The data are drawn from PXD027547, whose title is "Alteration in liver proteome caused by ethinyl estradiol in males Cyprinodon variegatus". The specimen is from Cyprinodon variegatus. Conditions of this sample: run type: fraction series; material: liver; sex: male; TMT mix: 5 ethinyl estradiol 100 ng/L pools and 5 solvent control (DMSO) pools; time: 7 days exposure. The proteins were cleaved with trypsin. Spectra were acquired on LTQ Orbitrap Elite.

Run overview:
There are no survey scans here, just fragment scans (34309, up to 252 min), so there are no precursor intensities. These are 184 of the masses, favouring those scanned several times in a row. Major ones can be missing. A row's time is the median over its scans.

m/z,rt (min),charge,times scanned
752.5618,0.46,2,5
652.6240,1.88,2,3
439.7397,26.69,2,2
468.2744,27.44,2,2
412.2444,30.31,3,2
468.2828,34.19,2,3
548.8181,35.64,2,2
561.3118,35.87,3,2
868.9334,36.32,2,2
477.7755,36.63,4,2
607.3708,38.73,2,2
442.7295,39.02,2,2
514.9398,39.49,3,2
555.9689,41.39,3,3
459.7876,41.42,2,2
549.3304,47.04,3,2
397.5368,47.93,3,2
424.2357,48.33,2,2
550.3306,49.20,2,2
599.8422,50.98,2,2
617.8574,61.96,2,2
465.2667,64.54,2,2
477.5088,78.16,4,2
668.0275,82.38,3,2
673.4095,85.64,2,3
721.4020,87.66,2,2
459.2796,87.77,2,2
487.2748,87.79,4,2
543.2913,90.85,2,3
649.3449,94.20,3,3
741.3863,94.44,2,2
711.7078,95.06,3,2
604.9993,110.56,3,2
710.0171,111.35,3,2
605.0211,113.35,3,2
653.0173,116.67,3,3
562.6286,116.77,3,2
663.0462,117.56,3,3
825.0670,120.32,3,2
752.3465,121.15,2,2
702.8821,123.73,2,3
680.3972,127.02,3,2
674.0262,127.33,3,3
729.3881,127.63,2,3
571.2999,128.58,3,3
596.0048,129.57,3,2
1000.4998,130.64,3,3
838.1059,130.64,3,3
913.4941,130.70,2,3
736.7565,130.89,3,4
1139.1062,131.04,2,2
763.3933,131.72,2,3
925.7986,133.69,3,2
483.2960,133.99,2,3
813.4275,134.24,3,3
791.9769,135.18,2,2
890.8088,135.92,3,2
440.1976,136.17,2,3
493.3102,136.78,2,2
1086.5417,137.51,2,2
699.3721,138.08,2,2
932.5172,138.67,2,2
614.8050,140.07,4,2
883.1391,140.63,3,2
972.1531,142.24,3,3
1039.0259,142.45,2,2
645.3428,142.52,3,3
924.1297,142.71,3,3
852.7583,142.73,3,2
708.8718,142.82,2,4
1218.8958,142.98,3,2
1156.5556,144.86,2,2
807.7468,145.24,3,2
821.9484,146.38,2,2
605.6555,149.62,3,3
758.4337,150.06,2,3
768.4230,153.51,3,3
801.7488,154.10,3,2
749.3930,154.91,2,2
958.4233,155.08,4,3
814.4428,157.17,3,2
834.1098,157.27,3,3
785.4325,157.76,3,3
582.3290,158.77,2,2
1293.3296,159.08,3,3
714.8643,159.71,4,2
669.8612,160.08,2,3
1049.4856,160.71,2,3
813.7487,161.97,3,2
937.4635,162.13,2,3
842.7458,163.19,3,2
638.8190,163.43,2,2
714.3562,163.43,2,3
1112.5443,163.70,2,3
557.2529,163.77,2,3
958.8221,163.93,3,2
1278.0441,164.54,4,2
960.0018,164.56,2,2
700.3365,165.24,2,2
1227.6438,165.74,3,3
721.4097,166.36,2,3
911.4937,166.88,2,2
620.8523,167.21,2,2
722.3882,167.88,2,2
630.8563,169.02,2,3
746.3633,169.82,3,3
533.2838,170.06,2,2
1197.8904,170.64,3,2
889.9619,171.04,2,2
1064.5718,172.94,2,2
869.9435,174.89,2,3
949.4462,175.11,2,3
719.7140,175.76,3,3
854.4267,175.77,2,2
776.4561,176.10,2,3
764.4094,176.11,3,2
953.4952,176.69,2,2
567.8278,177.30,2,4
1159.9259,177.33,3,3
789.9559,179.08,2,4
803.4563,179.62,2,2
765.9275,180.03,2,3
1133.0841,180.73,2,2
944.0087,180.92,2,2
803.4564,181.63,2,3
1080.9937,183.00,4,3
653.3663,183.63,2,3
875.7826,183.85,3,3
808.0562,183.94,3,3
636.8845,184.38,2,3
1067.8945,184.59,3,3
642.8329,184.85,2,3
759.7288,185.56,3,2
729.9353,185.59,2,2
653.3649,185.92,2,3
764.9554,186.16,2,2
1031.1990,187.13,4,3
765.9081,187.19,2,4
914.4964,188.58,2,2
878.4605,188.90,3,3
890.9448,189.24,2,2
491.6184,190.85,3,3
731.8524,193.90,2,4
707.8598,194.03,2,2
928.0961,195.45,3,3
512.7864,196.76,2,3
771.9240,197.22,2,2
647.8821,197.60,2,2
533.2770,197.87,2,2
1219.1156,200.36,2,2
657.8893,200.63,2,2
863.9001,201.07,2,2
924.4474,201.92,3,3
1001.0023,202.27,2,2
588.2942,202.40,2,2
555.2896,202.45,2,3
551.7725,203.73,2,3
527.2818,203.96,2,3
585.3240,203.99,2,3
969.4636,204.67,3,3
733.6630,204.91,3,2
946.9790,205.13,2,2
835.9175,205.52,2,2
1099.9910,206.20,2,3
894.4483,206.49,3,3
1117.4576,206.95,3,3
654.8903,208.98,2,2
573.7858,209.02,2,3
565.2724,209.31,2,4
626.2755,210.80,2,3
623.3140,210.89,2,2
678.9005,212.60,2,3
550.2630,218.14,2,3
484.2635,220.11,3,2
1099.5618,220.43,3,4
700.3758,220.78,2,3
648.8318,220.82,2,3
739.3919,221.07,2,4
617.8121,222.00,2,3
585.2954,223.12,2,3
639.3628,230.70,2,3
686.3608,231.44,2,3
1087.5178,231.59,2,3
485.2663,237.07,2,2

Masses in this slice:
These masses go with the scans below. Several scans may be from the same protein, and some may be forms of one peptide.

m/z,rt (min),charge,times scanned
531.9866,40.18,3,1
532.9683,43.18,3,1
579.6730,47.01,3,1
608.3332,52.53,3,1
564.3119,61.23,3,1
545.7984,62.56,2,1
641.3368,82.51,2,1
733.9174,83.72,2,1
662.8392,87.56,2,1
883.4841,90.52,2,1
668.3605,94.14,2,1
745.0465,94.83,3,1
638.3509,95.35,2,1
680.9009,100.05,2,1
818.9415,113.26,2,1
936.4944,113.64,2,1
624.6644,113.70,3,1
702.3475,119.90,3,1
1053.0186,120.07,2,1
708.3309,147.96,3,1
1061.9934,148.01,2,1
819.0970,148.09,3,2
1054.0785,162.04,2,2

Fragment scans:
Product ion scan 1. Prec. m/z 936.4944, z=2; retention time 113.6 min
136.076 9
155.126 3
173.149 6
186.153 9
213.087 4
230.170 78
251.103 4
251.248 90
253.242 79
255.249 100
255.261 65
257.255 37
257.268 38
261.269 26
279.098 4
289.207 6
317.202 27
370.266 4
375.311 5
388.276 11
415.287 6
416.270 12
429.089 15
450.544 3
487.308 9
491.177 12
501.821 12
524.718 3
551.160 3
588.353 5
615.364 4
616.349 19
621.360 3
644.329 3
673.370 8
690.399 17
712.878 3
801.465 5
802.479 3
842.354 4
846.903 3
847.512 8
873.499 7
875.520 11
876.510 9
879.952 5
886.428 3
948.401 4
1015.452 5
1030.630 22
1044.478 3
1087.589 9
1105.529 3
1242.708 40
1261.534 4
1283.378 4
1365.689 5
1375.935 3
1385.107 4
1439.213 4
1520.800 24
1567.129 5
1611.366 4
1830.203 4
Peak labels: 230.17 [whole tag], 1242.71 [b(8)], 317.20 [b(1)], 1520.80 [b(10)], 1030.63 [b(6)], 616.35 [b(4)], 491.18 [PDYD internal], 416.27 [b(2)], 388.28 [a(2)], 487.31 [b(3)], 136.08 [immonium Y], 673.37 [b(5)], 289.21 [a(1)], 588.35 [a(4)], 842.35 [y(7)], 615.36 [AEGK[TMT6plex] internal]
Suggested sequence: [TMT6plex]-SVAEGK[TMT6plex]PDYDYGL
Conf.: confident
Other possibilities: none

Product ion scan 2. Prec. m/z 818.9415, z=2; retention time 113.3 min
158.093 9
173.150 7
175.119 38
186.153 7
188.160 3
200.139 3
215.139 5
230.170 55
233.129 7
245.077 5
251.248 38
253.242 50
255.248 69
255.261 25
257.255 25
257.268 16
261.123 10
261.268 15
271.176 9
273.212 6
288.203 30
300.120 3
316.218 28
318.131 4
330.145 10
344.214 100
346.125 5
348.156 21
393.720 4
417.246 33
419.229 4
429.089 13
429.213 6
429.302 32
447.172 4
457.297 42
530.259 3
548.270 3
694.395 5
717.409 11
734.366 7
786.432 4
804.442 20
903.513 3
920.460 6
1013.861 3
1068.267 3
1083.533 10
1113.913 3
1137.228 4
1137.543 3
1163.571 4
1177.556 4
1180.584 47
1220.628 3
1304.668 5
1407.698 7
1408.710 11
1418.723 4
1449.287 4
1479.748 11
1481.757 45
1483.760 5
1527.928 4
Peak labels: 344.21 [b(1)], 230.17 [whole tag], 1180.58 [y(10)], 457.30 [b(2)], 175.12 [y(1)], 417.25 [y(3)], 429.30 [a(2)], 288.20 [y(2)], 316.22 [a(1)], 348.16 [PYS internal], 804.44 [b(5)], 717.41 [b(4)], 261.12 [PY internal], 1083.53 [y(9)], 330.15 [PYS-H2O internal], 271.18 [y(2)-NH3], 158.09 [y(1)-NH3], 233.13 [PY-CO internal], 734.37 [y(6)], 920.46 [y(8)], 346.13 [TDE internal], 245.08 [DE internal], 786.43 [b(5)-H2O], 318.13 [TTD internal], 447.17 [TTDE internal], 1220.63 [b(9)], 903.51 [b(6)], 300.12 [TTD-H2O internal], 548.27 [PYSVT internal]
Suggested sequence: [TMT6plex]-NLPYSVTTDELR
Conf.: confident
Other possibilities: none

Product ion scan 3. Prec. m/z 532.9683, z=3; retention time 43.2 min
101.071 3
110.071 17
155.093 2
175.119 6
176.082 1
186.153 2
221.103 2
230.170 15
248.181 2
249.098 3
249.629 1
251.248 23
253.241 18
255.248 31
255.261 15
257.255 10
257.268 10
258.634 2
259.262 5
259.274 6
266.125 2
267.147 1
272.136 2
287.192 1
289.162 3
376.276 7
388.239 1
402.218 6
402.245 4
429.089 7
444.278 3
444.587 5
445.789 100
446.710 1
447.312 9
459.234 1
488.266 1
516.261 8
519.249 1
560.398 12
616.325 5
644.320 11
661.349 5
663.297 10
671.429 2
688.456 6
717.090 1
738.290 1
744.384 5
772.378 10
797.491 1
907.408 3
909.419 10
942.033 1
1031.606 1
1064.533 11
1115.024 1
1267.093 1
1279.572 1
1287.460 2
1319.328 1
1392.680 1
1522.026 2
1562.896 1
Peak labels: 110.07 [immonium H], 230.17 [whole tag], 560.40 [y(3)], 644.32 [b(4)], 772.38 [b(5)], 447.31 [y(2)], 516.26 [b(3)], 376.28 [y(1)], 402.22 [b(2)], 688.46 [y(4)], 744.38 [a(5)], 616.33 [a(4)], 101.07 [immonium Q], 671.43 [y(4)-NH3], 488.27 [a(3)], 519.25 [b(7)++], 446.71 [b(6)-NH3++], 287.19 [b(1)]
Suggested sequence: [TMT6plex]-GDNQQHQLAK[TMT6plex]
Conf.: confident
Other possibilities: none

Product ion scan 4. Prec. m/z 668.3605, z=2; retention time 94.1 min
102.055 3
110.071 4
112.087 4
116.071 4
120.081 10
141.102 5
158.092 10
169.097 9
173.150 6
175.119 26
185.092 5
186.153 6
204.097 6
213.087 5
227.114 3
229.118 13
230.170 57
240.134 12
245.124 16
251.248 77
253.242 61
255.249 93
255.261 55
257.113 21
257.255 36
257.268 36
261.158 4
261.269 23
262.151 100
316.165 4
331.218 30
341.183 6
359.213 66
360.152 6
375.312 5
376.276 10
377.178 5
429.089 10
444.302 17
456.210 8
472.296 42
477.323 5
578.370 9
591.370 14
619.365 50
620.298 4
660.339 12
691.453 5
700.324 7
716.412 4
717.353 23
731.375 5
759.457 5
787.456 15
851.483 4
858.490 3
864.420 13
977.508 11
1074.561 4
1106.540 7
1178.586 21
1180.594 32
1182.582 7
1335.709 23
Peak labels: 262.15 [y(2)], 359.21 [b(1)], 230.17 [whole tag], 619.37 [b(3)], 472.30 [b(2)], 331.22 [a(1)], 175.12 [y(1)], 717.35 [y(7)], 1335.71 [p], 444.30 [a(2)], 245.12 [y(2)-NH3], 787.46 [b(5)], 591.37 [a(3)], 864.42 [y(8)], 240.13 [PAA internal], 977.51 [y(9)], 120.08 [immonium F], 158.09 [y(1)-NH3], 456.21 [PAATD internal], 700.32 [y(7)-NH3], 341.18 [PAAT internal], 360.15 [y(3)-NH3], 377.18 [y(3)], 759.46 [a(5)], 112.09 [immonium R-NH3], 620.30 [y(6)], 316.17 [FPA internal], 1074.56 [b(8)], 716.41 [b(4)], 858.49 [b(6)], 102.06 [immonium E]
Suggested sequence: [TMT6plex]-EIFPAATDSR
Conf.: confident
Other possibilities: none

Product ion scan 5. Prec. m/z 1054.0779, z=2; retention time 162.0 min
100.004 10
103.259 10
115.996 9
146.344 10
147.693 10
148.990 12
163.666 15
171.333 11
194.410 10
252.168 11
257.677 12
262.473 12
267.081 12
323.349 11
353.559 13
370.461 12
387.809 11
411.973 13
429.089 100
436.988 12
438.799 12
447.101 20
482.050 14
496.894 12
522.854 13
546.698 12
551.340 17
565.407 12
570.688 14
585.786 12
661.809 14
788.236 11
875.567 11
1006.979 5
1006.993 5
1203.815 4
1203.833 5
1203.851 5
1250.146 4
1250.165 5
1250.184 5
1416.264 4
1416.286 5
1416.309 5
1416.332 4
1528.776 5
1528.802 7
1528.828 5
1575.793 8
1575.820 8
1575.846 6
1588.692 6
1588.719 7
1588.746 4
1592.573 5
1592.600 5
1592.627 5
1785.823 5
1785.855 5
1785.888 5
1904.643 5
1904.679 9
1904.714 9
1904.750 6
Peak labels: -
Suggested sequence: no confident match

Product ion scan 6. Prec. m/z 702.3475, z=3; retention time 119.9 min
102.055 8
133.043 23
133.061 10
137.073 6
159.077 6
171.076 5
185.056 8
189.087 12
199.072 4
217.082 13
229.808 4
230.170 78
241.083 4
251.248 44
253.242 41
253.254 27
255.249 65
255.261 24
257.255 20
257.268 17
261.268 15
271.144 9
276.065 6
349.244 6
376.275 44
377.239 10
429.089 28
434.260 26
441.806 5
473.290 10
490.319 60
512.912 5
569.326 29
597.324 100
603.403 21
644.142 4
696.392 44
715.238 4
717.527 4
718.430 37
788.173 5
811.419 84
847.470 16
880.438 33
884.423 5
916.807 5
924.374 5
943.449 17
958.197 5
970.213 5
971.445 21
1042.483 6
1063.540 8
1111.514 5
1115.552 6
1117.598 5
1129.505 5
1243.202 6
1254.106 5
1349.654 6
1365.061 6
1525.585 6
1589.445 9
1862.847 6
Peak labels: 597.32 [b(3)], 811.42 [b(5)], 230.17 [whole tag], 490.32 [y(2)], 376.28 [y(1)], 696.39 [b(4)], 718.43 [y(4)], 569.33 [a(3)], 434.26 [b(2)], 133.04 [immonium C(cam)], 971.45 [b(6)], 603.40 [y(3)], 943.45 [a(6)], 847.47 [y(5)], 217.08 [SE internal], 189.09 [SE-CO internal], 377.24 [b(1)], 473.29 [y(2)-NH3], 1063.54 [y(7)], 102.06 [immonium E], 276.07 [DC[Carbamidomethyl] internal], 349.24 [a(1)], 159.08 [AS internal], 1042.48 [b(7)], 1111.51 [b(8)-H2O], 199.07 [SE-H2O internal]
Suggested sequence: [TMT6plex]-FGYVDC[Carbamidomethyl]ASEEDLNK[TMT6plex]
Conf.: confident
Other possibilities: none

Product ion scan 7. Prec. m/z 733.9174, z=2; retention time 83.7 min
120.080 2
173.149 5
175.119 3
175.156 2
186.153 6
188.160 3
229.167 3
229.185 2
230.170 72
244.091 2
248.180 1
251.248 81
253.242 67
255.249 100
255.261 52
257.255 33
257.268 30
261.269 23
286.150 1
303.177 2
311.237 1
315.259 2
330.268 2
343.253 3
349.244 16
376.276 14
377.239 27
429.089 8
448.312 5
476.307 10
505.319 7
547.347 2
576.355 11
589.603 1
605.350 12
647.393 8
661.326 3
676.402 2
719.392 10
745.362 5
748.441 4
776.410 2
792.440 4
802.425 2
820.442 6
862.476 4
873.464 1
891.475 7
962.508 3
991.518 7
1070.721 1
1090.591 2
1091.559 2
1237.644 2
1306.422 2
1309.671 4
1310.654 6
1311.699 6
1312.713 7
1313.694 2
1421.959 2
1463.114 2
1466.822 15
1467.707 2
Peak labels: 230.17 [whole tag], 377.24 [b(1)], 349.24 [a(1)], 1466.82 [p], 376.28 [y(1)], 605.35 [b(3)], 576.36 [y(3)], 719.39 [b(4)], 476.31 [b(2)], 647.39 [y(4)], 505.32 [y(2)], 991.52 [y(7)], 891.48 [b(6)], 820.44 [b(5)], 448.31 [a(2)], 748.44 [y(5)], 862.48 [y(6)], 792.44 [a(5)], 962.51 [b(7)], 120.08 [immonium F], 1090.59 [y(8)], 802.43 [b(5)-H2O], 1091.56 [b(8)], 873.46 [b(6)-H2O]
Suggested sequence: [TMT6plex]-FVENTAAEK[TMT6plex]
Conf.: confident
Other possibilities: none

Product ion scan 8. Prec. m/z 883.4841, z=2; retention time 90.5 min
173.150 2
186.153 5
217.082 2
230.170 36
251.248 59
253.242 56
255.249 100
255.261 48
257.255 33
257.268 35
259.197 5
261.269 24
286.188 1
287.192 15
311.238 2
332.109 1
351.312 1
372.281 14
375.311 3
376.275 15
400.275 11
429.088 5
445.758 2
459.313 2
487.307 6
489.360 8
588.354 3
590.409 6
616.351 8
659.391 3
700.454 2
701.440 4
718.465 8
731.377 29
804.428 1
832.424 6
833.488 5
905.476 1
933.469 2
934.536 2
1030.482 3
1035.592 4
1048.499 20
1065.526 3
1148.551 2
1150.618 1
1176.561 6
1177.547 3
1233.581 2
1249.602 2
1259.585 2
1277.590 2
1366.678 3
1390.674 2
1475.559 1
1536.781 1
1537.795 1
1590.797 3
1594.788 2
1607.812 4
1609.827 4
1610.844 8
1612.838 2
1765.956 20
Peak labels: 230.17 [whole tag], 731.38 [b(5)], 1048.50 [b(8)], 1765.96 [p], 287.19 [b(1)], 376.28 [y(1)], 372.28 [a(2)], 400.28 [b(2)], 718.47 [y(4)], 489.36 [y(2)], 616.35 [b(4)], 590.41 [y(3)], 487.31 [b(3)], 832.42 [b(6)], 1176.56 [b(9)], 259.20 [a(1)], 833.49 [y(5)], 1035.59 [y(7)], 701.44 [y(4)-NH3], 588.35 [a(4)], 1366.68 [y(10)], 1030.48 [b(8)-H2O], 933.47 [b(7)], 1277.59 [b(10)], 934.54 [y(6)], 1249.60 [a(10)], 700.45 [y(4)-H2O], 1390.67 [b(11)], 459.31 [a(3)], 1259.59 [b(10)-H2O], 804.43 [a(6)], 905.48 [a(7)], 1150.62 [y(8)], 332.11 [SED internal]
Suggested sequence: [TMT6plex]-GLSEDTTDQTLK[TMT6plex]
Conf.: confident
Other possibilities: none

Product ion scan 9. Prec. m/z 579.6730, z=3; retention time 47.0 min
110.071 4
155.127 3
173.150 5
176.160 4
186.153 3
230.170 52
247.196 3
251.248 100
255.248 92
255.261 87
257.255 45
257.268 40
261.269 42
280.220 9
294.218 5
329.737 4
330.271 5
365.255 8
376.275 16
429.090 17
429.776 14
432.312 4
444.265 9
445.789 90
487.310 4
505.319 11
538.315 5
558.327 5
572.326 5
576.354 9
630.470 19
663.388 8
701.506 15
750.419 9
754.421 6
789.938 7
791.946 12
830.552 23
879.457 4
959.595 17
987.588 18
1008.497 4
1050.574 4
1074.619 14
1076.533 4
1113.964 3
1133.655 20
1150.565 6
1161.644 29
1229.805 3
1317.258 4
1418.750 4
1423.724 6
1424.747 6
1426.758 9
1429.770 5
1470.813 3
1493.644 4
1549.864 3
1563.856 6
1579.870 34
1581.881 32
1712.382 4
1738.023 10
Peak labels: 230.17 [whole tag], 1161.64 [b(7)], 1133.66 [a(7)], 630.47 [a(2)], 987.59 [b(5)], 959.60 [a(5)], 376.28 [y(1)], 701.51 [a(3)], 1074.62 [b(6)], 429.78 [b(4)++], 505.32 [y(2)], 576.35 [y(3)], 750.42 [y(5)], 663.39 [y(4)], 365.26 [b(3)++], 572.33 [b(7)-H2O++], 294.22 [b(1)++], 879.46 [y(6)], 329.74 [b(2)++], 1008.50 [y(7)], 487.31 [y(2)-H2O]
Suggested sequence: [TMT6plex]-K[TMT6plex]AAEESSAEK[TMT6plex]
Conf.: confident
Other possibilities: none

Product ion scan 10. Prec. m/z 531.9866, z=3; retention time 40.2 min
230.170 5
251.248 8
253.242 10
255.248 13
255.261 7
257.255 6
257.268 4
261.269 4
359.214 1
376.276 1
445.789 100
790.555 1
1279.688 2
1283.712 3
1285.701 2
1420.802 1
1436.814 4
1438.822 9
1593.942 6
Peak labels: 1593.94 [p], 230.17 [whole tag], 790.56 [y(3)], 376.28 [y(1)], 359.21 [b(1)]
Suggested sequence: [TMT6plex]-ETSQEGK[TMT6plex]K[TMT6plex]
Conf.: fairly confident
Other possibilities: none

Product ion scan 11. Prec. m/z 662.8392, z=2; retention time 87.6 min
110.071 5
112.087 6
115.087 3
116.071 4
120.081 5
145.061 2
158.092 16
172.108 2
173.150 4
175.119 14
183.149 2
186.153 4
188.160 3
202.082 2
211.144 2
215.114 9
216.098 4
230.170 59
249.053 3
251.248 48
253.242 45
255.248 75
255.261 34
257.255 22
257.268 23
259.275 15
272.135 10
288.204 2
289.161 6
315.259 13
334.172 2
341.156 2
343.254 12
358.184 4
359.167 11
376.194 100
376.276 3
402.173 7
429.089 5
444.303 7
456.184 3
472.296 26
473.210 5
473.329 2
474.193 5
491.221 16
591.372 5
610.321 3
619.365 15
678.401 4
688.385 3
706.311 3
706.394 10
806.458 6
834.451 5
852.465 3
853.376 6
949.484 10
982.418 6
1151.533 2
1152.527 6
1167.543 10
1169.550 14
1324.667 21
Peak labels: 376.19 [y(4)], 230.17 [whole tag], 472.30 [b(2)], 1324.67 [p], 491.22 [y(5)], 158.09 [y(1)-NH3], 619.37 [b(3)], 175.12 [y(1)], 315.26 [a(1)], 343.25 [b(1)], 359.17 [y(4)-NH3], 706.39 [b(4)], 272.14 [y(3)-NH3], 949.48 [b(6)], 215.11 [y(2)-NH3], 444.30 [a(2)], 806.46 [a(5)], 853.38 [y(8)], 112.09 [immonium R-NH3], 289.16 [y(3)], 982.42 [y(9)], 591.37 [a(3)], 834.45 [b(5)], 473.21 [y(5)-H2O], 120.08 [immonium F], 474.19 [y(5)-NH3], 678.40 [a(4)], 216.10 [SQ internal], 358.18 [y(4)-H2O], 688.39 [b(4)-H2O], 706.31 [y(7)], 145.06 [SG internal], 202.08 [SGG internal]
Suggested sequence: [TMT6plex]-LEFSQN[Deamidated]SGGR
Conf.: confident
Other possibilities: none

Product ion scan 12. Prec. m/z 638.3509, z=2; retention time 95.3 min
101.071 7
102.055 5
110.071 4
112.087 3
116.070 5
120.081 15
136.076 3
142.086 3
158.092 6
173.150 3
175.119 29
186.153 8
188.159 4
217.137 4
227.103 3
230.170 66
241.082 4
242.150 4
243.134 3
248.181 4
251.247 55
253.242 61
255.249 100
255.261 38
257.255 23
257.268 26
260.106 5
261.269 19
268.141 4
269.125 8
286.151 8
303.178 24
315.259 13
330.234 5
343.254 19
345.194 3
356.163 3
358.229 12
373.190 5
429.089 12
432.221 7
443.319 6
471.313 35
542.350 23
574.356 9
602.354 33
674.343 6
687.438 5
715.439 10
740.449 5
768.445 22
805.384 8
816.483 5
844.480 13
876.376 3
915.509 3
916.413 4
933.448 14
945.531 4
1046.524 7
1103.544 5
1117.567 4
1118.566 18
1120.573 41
Peak labels: 230.17 [whole tag], 471.31 [b(2)], 602.35 [b(3)], 175.12 [y(1)], 303.18 [y(2)], 343.25 [b(1)], 933.45 [y(7)], 315.26 [a(1)], 844.48 [b(5)], 715.44 [b(4)], 574.36 [a(3)], 286.15 [y(2)-NH3], 805.38 [y(6)], 432.22 [y(3)], 101.07 [immonium Q], 443.32 [a(2)], 158.09 [y(1)-NH3], 674.34 [y(5)], 816.48 [a(5)], 102.06 [immonium E], 687.44 [a(4)], 373.19 [QMI internal], 916.41 [y(7)-NH3], 112.09 [immonium R-NH3]
Suggested sequence: [TMT6plex]-LQMIEEQR
Conf.: confident
Other possibilities: none

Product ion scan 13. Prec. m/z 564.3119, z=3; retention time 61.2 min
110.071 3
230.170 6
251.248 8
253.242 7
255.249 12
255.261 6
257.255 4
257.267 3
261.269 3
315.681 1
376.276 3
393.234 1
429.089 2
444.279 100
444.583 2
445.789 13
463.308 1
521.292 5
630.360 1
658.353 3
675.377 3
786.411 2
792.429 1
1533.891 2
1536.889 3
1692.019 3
Peak labels: 230.17 [whole tag], 521.29 [b(2)], 658.35 [b(3)], 110.07 [immonium H], 376.28 [y(1)], 786.41 [b(4)], 630.36 [a(3)], 393.23 [b(1)], 463.31 [y(2)], 792.43 [y(5)]
Suggested sequence: [TMT6plex]-YQHQLEAESK[TMT6plex]
Conf.: fairly confident
Other possibilities: none

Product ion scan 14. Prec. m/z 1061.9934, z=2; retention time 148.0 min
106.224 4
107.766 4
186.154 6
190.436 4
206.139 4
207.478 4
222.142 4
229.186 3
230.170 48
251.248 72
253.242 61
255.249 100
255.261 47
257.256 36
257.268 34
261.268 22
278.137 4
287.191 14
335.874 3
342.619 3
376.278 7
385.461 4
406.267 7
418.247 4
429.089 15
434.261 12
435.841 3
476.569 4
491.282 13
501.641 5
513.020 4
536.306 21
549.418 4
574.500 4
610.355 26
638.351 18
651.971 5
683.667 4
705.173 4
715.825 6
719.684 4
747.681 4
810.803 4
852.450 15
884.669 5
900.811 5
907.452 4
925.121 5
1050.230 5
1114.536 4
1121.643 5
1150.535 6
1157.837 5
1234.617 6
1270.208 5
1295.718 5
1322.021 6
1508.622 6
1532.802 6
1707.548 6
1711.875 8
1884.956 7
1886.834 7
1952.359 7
Peak labels: 230.17 [whole tag], 610.36 [a(4)], 536.31 [y(2)], 638.35 [b(4)], 852.45 [b(6)], 287.19 [b(1)], 491.28 [b(3)], 434.26 [b(2)], 406.27 [a(2)], 376.28 [y(1)], 1114.54 [b(8)]
Suggested sequence: [TMT6plex]-GFGFVDFDNEDDC[Carbamidomethyl]K[TMT6plex]
Conf.: fairly confident
Other possibilities: none

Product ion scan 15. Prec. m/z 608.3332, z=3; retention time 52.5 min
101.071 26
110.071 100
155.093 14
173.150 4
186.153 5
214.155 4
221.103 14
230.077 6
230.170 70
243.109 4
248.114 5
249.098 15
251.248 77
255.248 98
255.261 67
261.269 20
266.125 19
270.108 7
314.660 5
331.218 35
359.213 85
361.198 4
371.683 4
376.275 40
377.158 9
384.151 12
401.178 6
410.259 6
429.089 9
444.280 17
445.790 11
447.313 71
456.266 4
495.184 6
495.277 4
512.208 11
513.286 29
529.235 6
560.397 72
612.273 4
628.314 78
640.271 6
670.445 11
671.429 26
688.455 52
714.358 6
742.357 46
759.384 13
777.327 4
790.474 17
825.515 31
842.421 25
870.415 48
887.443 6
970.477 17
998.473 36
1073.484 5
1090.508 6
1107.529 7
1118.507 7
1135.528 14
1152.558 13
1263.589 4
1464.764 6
Against scan 3, this peptide measures about 226.09 Da heavier. Shared peaks include scan 3's y(1), y(2), y(3) and y(4). Moved by the same mass: that scan's b(1) to 513.29 (b(3) here), b(2) to 628.31 (b(4) here), b(3) to 742.36 (b(5) here), b(4) to 870.42 (b(6) here), b(5) to 998.47 (b(7) here).
Peak labels: 110.07 [immonium H], 359.21 [b(1)], 628.31 [b(4)], 560.40 [y(3)], 447.31 [y(2)], 230.17 [whole tag], 688.46 [y(4)], 870.42 [b(6)], 742.36 [b(5)], 376.28 [y(1)], 998.47 [b(7)], 331.22 [a(1)], 825.52 [y(5)], 513.29 [b(3)], 671.43 [y(4)-NH3], 101.07 [immonium Q], 842.42 [a(6)], 266.13 [QH internal], 970.48 [a(7)], 1135.53 [b(8)], 384.15 [PGDN internal], 670.45 [y(4)-H2O], 512.21 [PGDNQ internal], 1118.51 [b(8)-NH3], 270.11 [PGD internal], 230.08 [DN internal], 714.36 [a(5)], 1464.76 [y(11)], 640.27 [PGDNQQ internal], 495.28 [b(3)-H2O], 456.27 [b(2)], 1263.59 [b(9)], 243.11 [NQ internal]
Suggested sequence: [TMT6plex]-EPGDNQQHQLAK[TMT6plex]
Conf.: confident
Other possibilities: none

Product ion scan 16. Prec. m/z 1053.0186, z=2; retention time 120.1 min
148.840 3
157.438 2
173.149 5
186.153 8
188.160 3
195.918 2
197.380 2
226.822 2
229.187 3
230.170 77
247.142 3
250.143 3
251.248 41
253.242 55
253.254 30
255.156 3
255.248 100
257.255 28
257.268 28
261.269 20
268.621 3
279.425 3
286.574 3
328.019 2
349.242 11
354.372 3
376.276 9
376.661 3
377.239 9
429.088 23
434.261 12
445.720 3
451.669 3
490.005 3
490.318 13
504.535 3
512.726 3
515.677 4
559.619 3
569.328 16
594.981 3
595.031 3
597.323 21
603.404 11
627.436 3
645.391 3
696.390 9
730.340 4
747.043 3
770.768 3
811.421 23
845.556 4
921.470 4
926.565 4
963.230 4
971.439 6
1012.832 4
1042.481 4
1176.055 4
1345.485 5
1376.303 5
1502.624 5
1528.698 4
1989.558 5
The same neutral mass as scan 6, at another charge and at about the same time. Recurring here: that scan's b(3), b(4), b(5), b(6), b(7), y(1), y(2) and y(3).
Peak labels: 230.17 [whole tag], 811.42 [b(5)], 597.32 [b(3)], 569.33 [a(3)], 490.32 [y(2)], 434.26 [b(2)], 603.40 [y(3)], 349.24 [a(1)], 376.28 [y(1)], 377.24 [b(1)], 696.39 [b(4)], 971.44 [b(6)], 1502.62 [b(11)], 1042.48 [b(7)]
Suggested sequence: [TMT6plex]-FGYVDC[Carbamidomethyl]ASEEDLNK[TMT6plex]
Conf.: confident
Other possibilities: none

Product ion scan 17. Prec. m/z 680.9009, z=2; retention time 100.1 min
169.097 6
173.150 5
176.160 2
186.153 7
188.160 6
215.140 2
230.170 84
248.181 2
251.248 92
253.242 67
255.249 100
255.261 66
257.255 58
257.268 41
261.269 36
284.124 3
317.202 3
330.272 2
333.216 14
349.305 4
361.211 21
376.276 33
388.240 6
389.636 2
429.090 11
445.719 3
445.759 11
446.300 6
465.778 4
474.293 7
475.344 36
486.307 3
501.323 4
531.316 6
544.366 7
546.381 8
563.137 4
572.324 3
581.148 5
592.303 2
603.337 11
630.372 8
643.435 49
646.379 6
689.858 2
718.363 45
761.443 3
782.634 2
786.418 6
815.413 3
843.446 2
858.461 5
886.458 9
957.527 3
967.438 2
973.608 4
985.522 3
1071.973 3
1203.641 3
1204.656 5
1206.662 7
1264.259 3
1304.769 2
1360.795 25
Peak labels: 230.17 [whole tag], 643.44 [y(4)], 718.36 [b(4)], 475.34 [y(2)], 376.28 [y(1)], 1360.80 [p], 361.21 [b(1)], 333.22 [a(1)], 603.34 [b(3)], 886.46 [b(6)], 546.38 [y(3)], 474.29 [b(2)], 446.30 [a(2)], 858.46 [a(6)], 284.12 [DPA internal], 985.52 [b(7)], 957.53 [a(7)], 815.41 [b(5)]
Suggested sequence: [TMT6plex]-MLEDPAVK[TMT6plex]
Conf.: confident
Other possibilities: none

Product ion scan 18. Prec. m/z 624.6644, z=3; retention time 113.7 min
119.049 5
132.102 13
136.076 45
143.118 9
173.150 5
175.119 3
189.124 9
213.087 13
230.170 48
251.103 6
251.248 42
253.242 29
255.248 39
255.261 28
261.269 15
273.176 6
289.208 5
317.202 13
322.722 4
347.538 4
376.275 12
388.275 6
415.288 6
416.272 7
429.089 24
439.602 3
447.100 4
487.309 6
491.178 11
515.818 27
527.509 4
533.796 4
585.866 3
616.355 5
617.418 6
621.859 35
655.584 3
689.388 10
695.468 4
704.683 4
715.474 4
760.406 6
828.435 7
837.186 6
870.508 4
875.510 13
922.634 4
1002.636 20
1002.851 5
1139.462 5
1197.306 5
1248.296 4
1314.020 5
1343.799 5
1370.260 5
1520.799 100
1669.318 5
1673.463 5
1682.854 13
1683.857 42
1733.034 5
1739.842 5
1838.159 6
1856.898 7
Same neutral mass as scan 1, at another charge and at about the same time. Recurring here: scan 1's b(1), b(2), b(3), b(4) and b(10).
Peak labels: 1520.80 [b(10)], 230.17 [whole tag], 136.08 [immonium Y], 1683.86 [b(11)], 621.86 [b(8)++], 515.82 [b(6)++], 132.10 [y(1)], 317.20 [b(1)], 491.18 [PDYD internal], 189.12 [y(2)], 416.27 [b(2)], 388.28 [a(2)], 487.31 [b(3)], 616.36 [b(4)], 289.21 [a(1)]
Suggested sequence: [TMT6plex]-SVAEGK[TMT6plex]PDYDYGL
Conf.: confident
Other possibilities: none

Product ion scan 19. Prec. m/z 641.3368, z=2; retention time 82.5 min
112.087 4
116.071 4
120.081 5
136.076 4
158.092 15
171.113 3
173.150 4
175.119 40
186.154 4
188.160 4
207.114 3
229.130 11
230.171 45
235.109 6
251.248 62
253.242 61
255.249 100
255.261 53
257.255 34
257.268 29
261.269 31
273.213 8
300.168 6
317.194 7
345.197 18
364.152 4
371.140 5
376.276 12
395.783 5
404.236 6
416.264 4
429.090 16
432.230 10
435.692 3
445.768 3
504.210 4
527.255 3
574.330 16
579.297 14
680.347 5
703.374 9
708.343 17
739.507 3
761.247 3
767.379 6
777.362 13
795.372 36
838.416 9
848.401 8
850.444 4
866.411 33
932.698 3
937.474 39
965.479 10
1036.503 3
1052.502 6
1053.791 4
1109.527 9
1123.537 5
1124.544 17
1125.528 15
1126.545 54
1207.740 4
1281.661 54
Peak labels: 1281.66 [p], 230.17 [whole tag], 175.12 [y(1)], 937.47 [y(9)], 795.37 [b(5)], 866.41 [b(6)], 345.20 [b(1)], 708.34 [b(4)], 574.33 [y(6)], 158.09 [y(1)-NH3], 579.30 [b(3)], 777.36 [b(5)-H2O], 229.13 [y(2)-NH3], 432.23 [b(2)], 965.48 [b(7)], 703.37 [y(7)], 838.42 [a(6)], 848.40 [b(6)-H2O], 317.19 [y(3)], 300.17 [y(3)-NH3], 767.38 [a(5)], 404.24 [a(2)], 120.08 [immonium F], 680.35 [a(4)], 112.09 [immonium R-NH3], 850.44 [y(8)], 364.15 [SFE internal], 416.26 [y(4)]
Suggested sequence: [TMT6plex]-DSFESAVAAR
Conf.: confident
Other possibilities: none

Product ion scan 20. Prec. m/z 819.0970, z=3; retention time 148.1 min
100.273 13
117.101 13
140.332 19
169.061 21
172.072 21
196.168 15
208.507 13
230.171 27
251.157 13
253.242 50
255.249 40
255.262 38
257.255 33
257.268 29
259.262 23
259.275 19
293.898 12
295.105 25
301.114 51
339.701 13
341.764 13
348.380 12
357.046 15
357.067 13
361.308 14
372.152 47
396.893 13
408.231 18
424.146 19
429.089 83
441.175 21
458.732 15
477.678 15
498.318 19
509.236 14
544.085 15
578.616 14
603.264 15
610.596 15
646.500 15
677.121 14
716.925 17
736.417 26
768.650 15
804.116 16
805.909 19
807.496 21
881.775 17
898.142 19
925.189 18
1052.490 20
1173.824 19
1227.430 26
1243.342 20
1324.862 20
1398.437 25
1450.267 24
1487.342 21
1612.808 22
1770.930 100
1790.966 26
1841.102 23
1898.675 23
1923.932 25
Peak labels: 1770.93 [y(11)], 301.11 [b(3)], 372.15 [b(4)], 230.17 [whole tag], 736.42 [y(8)++], 169.06 [b(2)-H2O], 441.18 [b(5)-H2O], 498.32 [y(4)++]
Suggested sequence: [Acetyl]-SGNASILPSDEAFEDFK[TMT6plex]K[TMT6plex]
Conf.: fairly confident
Other possibilities: none

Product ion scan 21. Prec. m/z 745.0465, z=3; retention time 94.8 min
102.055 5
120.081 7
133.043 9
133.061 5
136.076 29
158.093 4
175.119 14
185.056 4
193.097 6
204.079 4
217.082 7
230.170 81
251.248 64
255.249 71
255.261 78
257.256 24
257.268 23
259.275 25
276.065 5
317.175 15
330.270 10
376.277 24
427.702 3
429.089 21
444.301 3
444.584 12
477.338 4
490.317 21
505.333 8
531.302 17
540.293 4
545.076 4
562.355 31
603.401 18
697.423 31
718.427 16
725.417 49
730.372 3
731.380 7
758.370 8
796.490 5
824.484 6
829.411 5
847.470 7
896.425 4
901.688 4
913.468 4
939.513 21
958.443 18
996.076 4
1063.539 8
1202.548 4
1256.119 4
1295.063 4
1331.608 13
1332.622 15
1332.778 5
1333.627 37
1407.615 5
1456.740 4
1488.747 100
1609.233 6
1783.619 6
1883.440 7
Compared with scan 16, this peptide measures about 128.10 Da heavier. Shared peaks include that scan's y(1), y(2) and y(3). Shifted by that mass: that scan's b(1) to 505.33 (b(2) here), b(2) to 562.36 (b(3) here), b(3) to 725.42 (b(4) here), b(4) to 824.48 (b(5) here), b(5) to 939.51 (b(6) here).
Peak labels: 230.17 [whole tag], 725.42 [b(4)], 697.42 [a(4)], 562.36 [b(3)], 136.08 [immonium Y], 376.28 [y(1)], 490.32 [y(2)], 939.51 [b(6)], 603.40 [y(3)], 718.43 [y(4)], 330.27 [a(1)], 133.04 [immonium C(cam)], 1063.54 [y(7)], 505.33 [b(2)], 847.47 [y(5)], 120.08 [immonium F], 824.48 [b(5)], 796.49 [a(5)], 102.06 [immonium E], 477.34 [a(2)]
Suggested sequence: K[TMT6plex]FGYVDC[Carbamidomethyl]ASEEDLNK[TMT6plex]
Conf.: confident
Other possibilities: none

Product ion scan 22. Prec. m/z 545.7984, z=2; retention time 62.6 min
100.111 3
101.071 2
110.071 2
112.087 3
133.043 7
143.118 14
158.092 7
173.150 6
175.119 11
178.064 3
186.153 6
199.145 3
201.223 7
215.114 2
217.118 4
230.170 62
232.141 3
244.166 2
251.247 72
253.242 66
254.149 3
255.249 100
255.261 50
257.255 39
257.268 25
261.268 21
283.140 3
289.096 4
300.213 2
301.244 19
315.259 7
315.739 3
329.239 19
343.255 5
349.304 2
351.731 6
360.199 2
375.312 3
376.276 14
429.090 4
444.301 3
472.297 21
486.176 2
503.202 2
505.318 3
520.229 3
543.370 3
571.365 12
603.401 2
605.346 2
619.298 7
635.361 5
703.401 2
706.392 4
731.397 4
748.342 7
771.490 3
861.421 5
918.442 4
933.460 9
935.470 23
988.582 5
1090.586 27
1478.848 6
Peak labels: 230.17 [whole tag], 1090.59 [p], 472.30 [b(2)], 571.37 [b(3)], 175.12 [y(1)], 748.34 [y(6)], 133.04 [immonium C(cam)], 619.30 [y(5)], 315.26 [a(1)], 158.09 [y(1)-NH3], 343.26 [b(1)], 731.40 [b(4)], 543.37 [a(3)], 444.30 [a(2)], 232.14 [y(2)], 112.09 [immonium R-NH3], 520.23 [y(4)], 101.07 [immonium Q], 503.20 [y(4)-NH3], 703.40 [a(4)], 215.11 [y(2)-NH3], 360.20 [y(3)]
Suggested sequence: [TMT6plex]-IEVC[Carbamidomethyl]QGR
Conf.: fairly confident
Other possibilities: none

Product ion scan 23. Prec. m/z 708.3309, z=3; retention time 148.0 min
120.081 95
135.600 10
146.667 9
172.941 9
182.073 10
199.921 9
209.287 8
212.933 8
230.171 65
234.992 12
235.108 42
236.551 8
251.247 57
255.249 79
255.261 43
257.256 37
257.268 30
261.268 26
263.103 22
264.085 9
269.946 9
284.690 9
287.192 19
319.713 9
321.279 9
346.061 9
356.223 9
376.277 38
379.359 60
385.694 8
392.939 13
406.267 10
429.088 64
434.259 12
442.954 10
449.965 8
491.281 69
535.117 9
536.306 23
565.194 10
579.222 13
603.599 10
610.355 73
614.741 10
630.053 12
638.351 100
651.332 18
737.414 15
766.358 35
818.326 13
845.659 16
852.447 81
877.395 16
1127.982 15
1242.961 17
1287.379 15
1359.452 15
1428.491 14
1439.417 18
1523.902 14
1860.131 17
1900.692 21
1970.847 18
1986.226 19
The same neutral mass as scan 14, in a different charge state and at about the same time. Shared peaks include scan 14's b(1), b(2), b(3), b(4), b(6), y(1) and y(2).
Peak labels: 638.35 [b(4)], 120.08 [immonium F], 852.45 [b(6)], 610.36 [a(4)], 491.28 [b(3)], 230.17 [whole tag], 376.28 [y(1)], 766.36 [y(4)], 536.31 [y(2)], 287.19 [b(1)], 651.33 [y(3)], 877.40 [y(5)-H2O], 737.41 [b(5)], 434.26 [b(2)], 406.27 [a(2)]
Suggested sequence: [TMT6plex]-GFGFVDFDNEDDC[Carbamidomethyl]K[TMT6plex]
Conf.: confident
Other possibilities: none

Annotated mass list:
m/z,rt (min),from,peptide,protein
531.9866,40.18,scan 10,[TMT6plex]-ETSQEGK[TMT6plex]K[TMT6plex],Nucleolin (A0A3Q2CX89)
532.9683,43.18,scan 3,[TMT6plex]-GDNQQHQLAK[TMT6plex],Tetratricopeptide repeat protein 38 (A0A3Q2E5S9)
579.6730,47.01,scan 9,[TMT6plex]-K[TMT6plex]AAEESSAEK[TMT6plex],LIM domain and actin-binding protein 1-like (A0A3Q2G8V0)
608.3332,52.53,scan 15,[TMT6plex]-EPGDNQQHQLAK[TMT6plex],Tetratricopeptide repeat protein 38 (A0A3Q2E5S9)
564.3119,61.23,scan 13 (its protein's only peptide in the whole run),[TMT6plex]-YQHQLEAESK[TMT6plex],Drebrin-like b (A0A3Q2EGE7) (rests on one peptide)
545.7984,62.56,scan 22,[TMT6plex]-IEVC[Carbamidomethyl]QGR,N-acyl-aliphatic-L-amino acid amidohydrolase (A0A3Q2D1Z6)
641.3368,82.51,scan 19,[TMT6plex]-DSFESAVAAR,Nucleolin (A0A3Q2CX89)
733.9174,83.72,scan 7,[TMT6plex]-FVENTAAEK[TMT6plex],N-acyl-aliphatic-L-amino acid amidohydrolase (A0A3Q2D1Z6)
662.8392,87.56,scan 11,[TMT6plex]-LEFSQN[Deamidated]SGGR,Nucleolin (A0A3Q2CX89)
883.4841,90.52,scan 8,[TMT6plex]-GLSEDTTDQTLK[TMT6plex],Nucleolin (A0A3Q2CX89)
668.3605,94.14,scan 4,[TMT6plex]-EIFPAATDSR,N-acyl-aliphatic-L-amino acid amidohydrolase (A0A3Q2D1Z6)
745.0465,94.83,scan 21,K[TMT6plex]FGYVDC[Carbamidomethyl]ASEEDLNK[TMT6plex],Nucleolin (A0A3Q2CX89)
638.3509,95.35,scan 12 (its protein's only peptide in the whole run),[TMT6plex]-LQMIEEQR,Drebrin-like protein A (A0A3Q2EJ72) (rests on one peptide)
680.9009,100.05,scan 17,[TMT6plex]-MLEDPAVK[TMT6plex],Glutathione S-transferase omega (A0A3Q2DAH8)
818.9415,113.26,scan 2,[TMT6plex]-NLPYSVTTDELR,Nucleolin (A0A3Q2CX89)
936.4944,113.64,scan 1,[TMT6plex]-SVAEGK[TMT6plex]PDYDYGL,Glutathione S-transferase omega (A0A3Q2DAH8)
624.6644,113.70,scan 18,[TMT6plex]-SVAEGK[TMT6plex]PDYDYGL,Glutathione S-transferase omega (A0A3Q2DAH8)
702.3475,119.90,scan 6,[TMT6plex]-FGYVDC[Carbamidomethyl]ASEEDLNK[TMT6plex],Nucleolin (A0A3Q2CX89)
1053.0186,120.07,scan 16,[TMT6plex]-FGYVDC[Carbamidomethyl]ASEEDLNK[TMT6plex],Nucleolin (A0A3Q2CX89)
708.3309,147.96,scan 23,[TMT6plex]-GFGFVDFDNEDDC[Carbamidomethyl]K[TMT6plex],Nucleolin (A0A3Q2CX89)
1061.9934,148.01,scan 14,[TMT6plex]-GFGFVDFDNEDDC[Carbamidomethyl]K[TMT6plex],Nucleolin (A0A3Q2CX89)
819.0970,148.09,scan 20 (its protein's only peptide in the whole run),[Acetyl]-SGNASILPSDEAFEDFK[TMT6plex]K[TMT6plex],START domain-containing protein 10 (A0A3Q2DM02) (rests on one peptide)
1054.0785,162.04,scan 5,unlabelled,-

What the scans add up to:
- Scans 1, 17 and 18: 2 peptides of Glutathione S-transferase omega (A0A3Q2DAH8). These scans cover residues 205-212 and 227-239 of its 239 residues.
- Scans 2, 6, 8, 10, 11, 14, 16, 19, 21 and 23: 8 peptides of Nucleolin (A0A3Q2CX89). These scans cover residues 312-326, 349-356, 367-378, 519-528, 545-566 and 578-591 of its 685 residues.
- Scans 3 and 15: 2 peptides of Tetratricopeptide repeat protein 38 (A0A3Q2E5S9). These scans cover residues 361-372 of its 466 residues.
- Scans 4, 7 and 22: 3 peptides of N-acyl-aliphatic-L-amino acid amidohydrolase (A0A3Q2D1Z6). These scans cover residues 63-69, 221-229 and 352-361 of its 419 residues.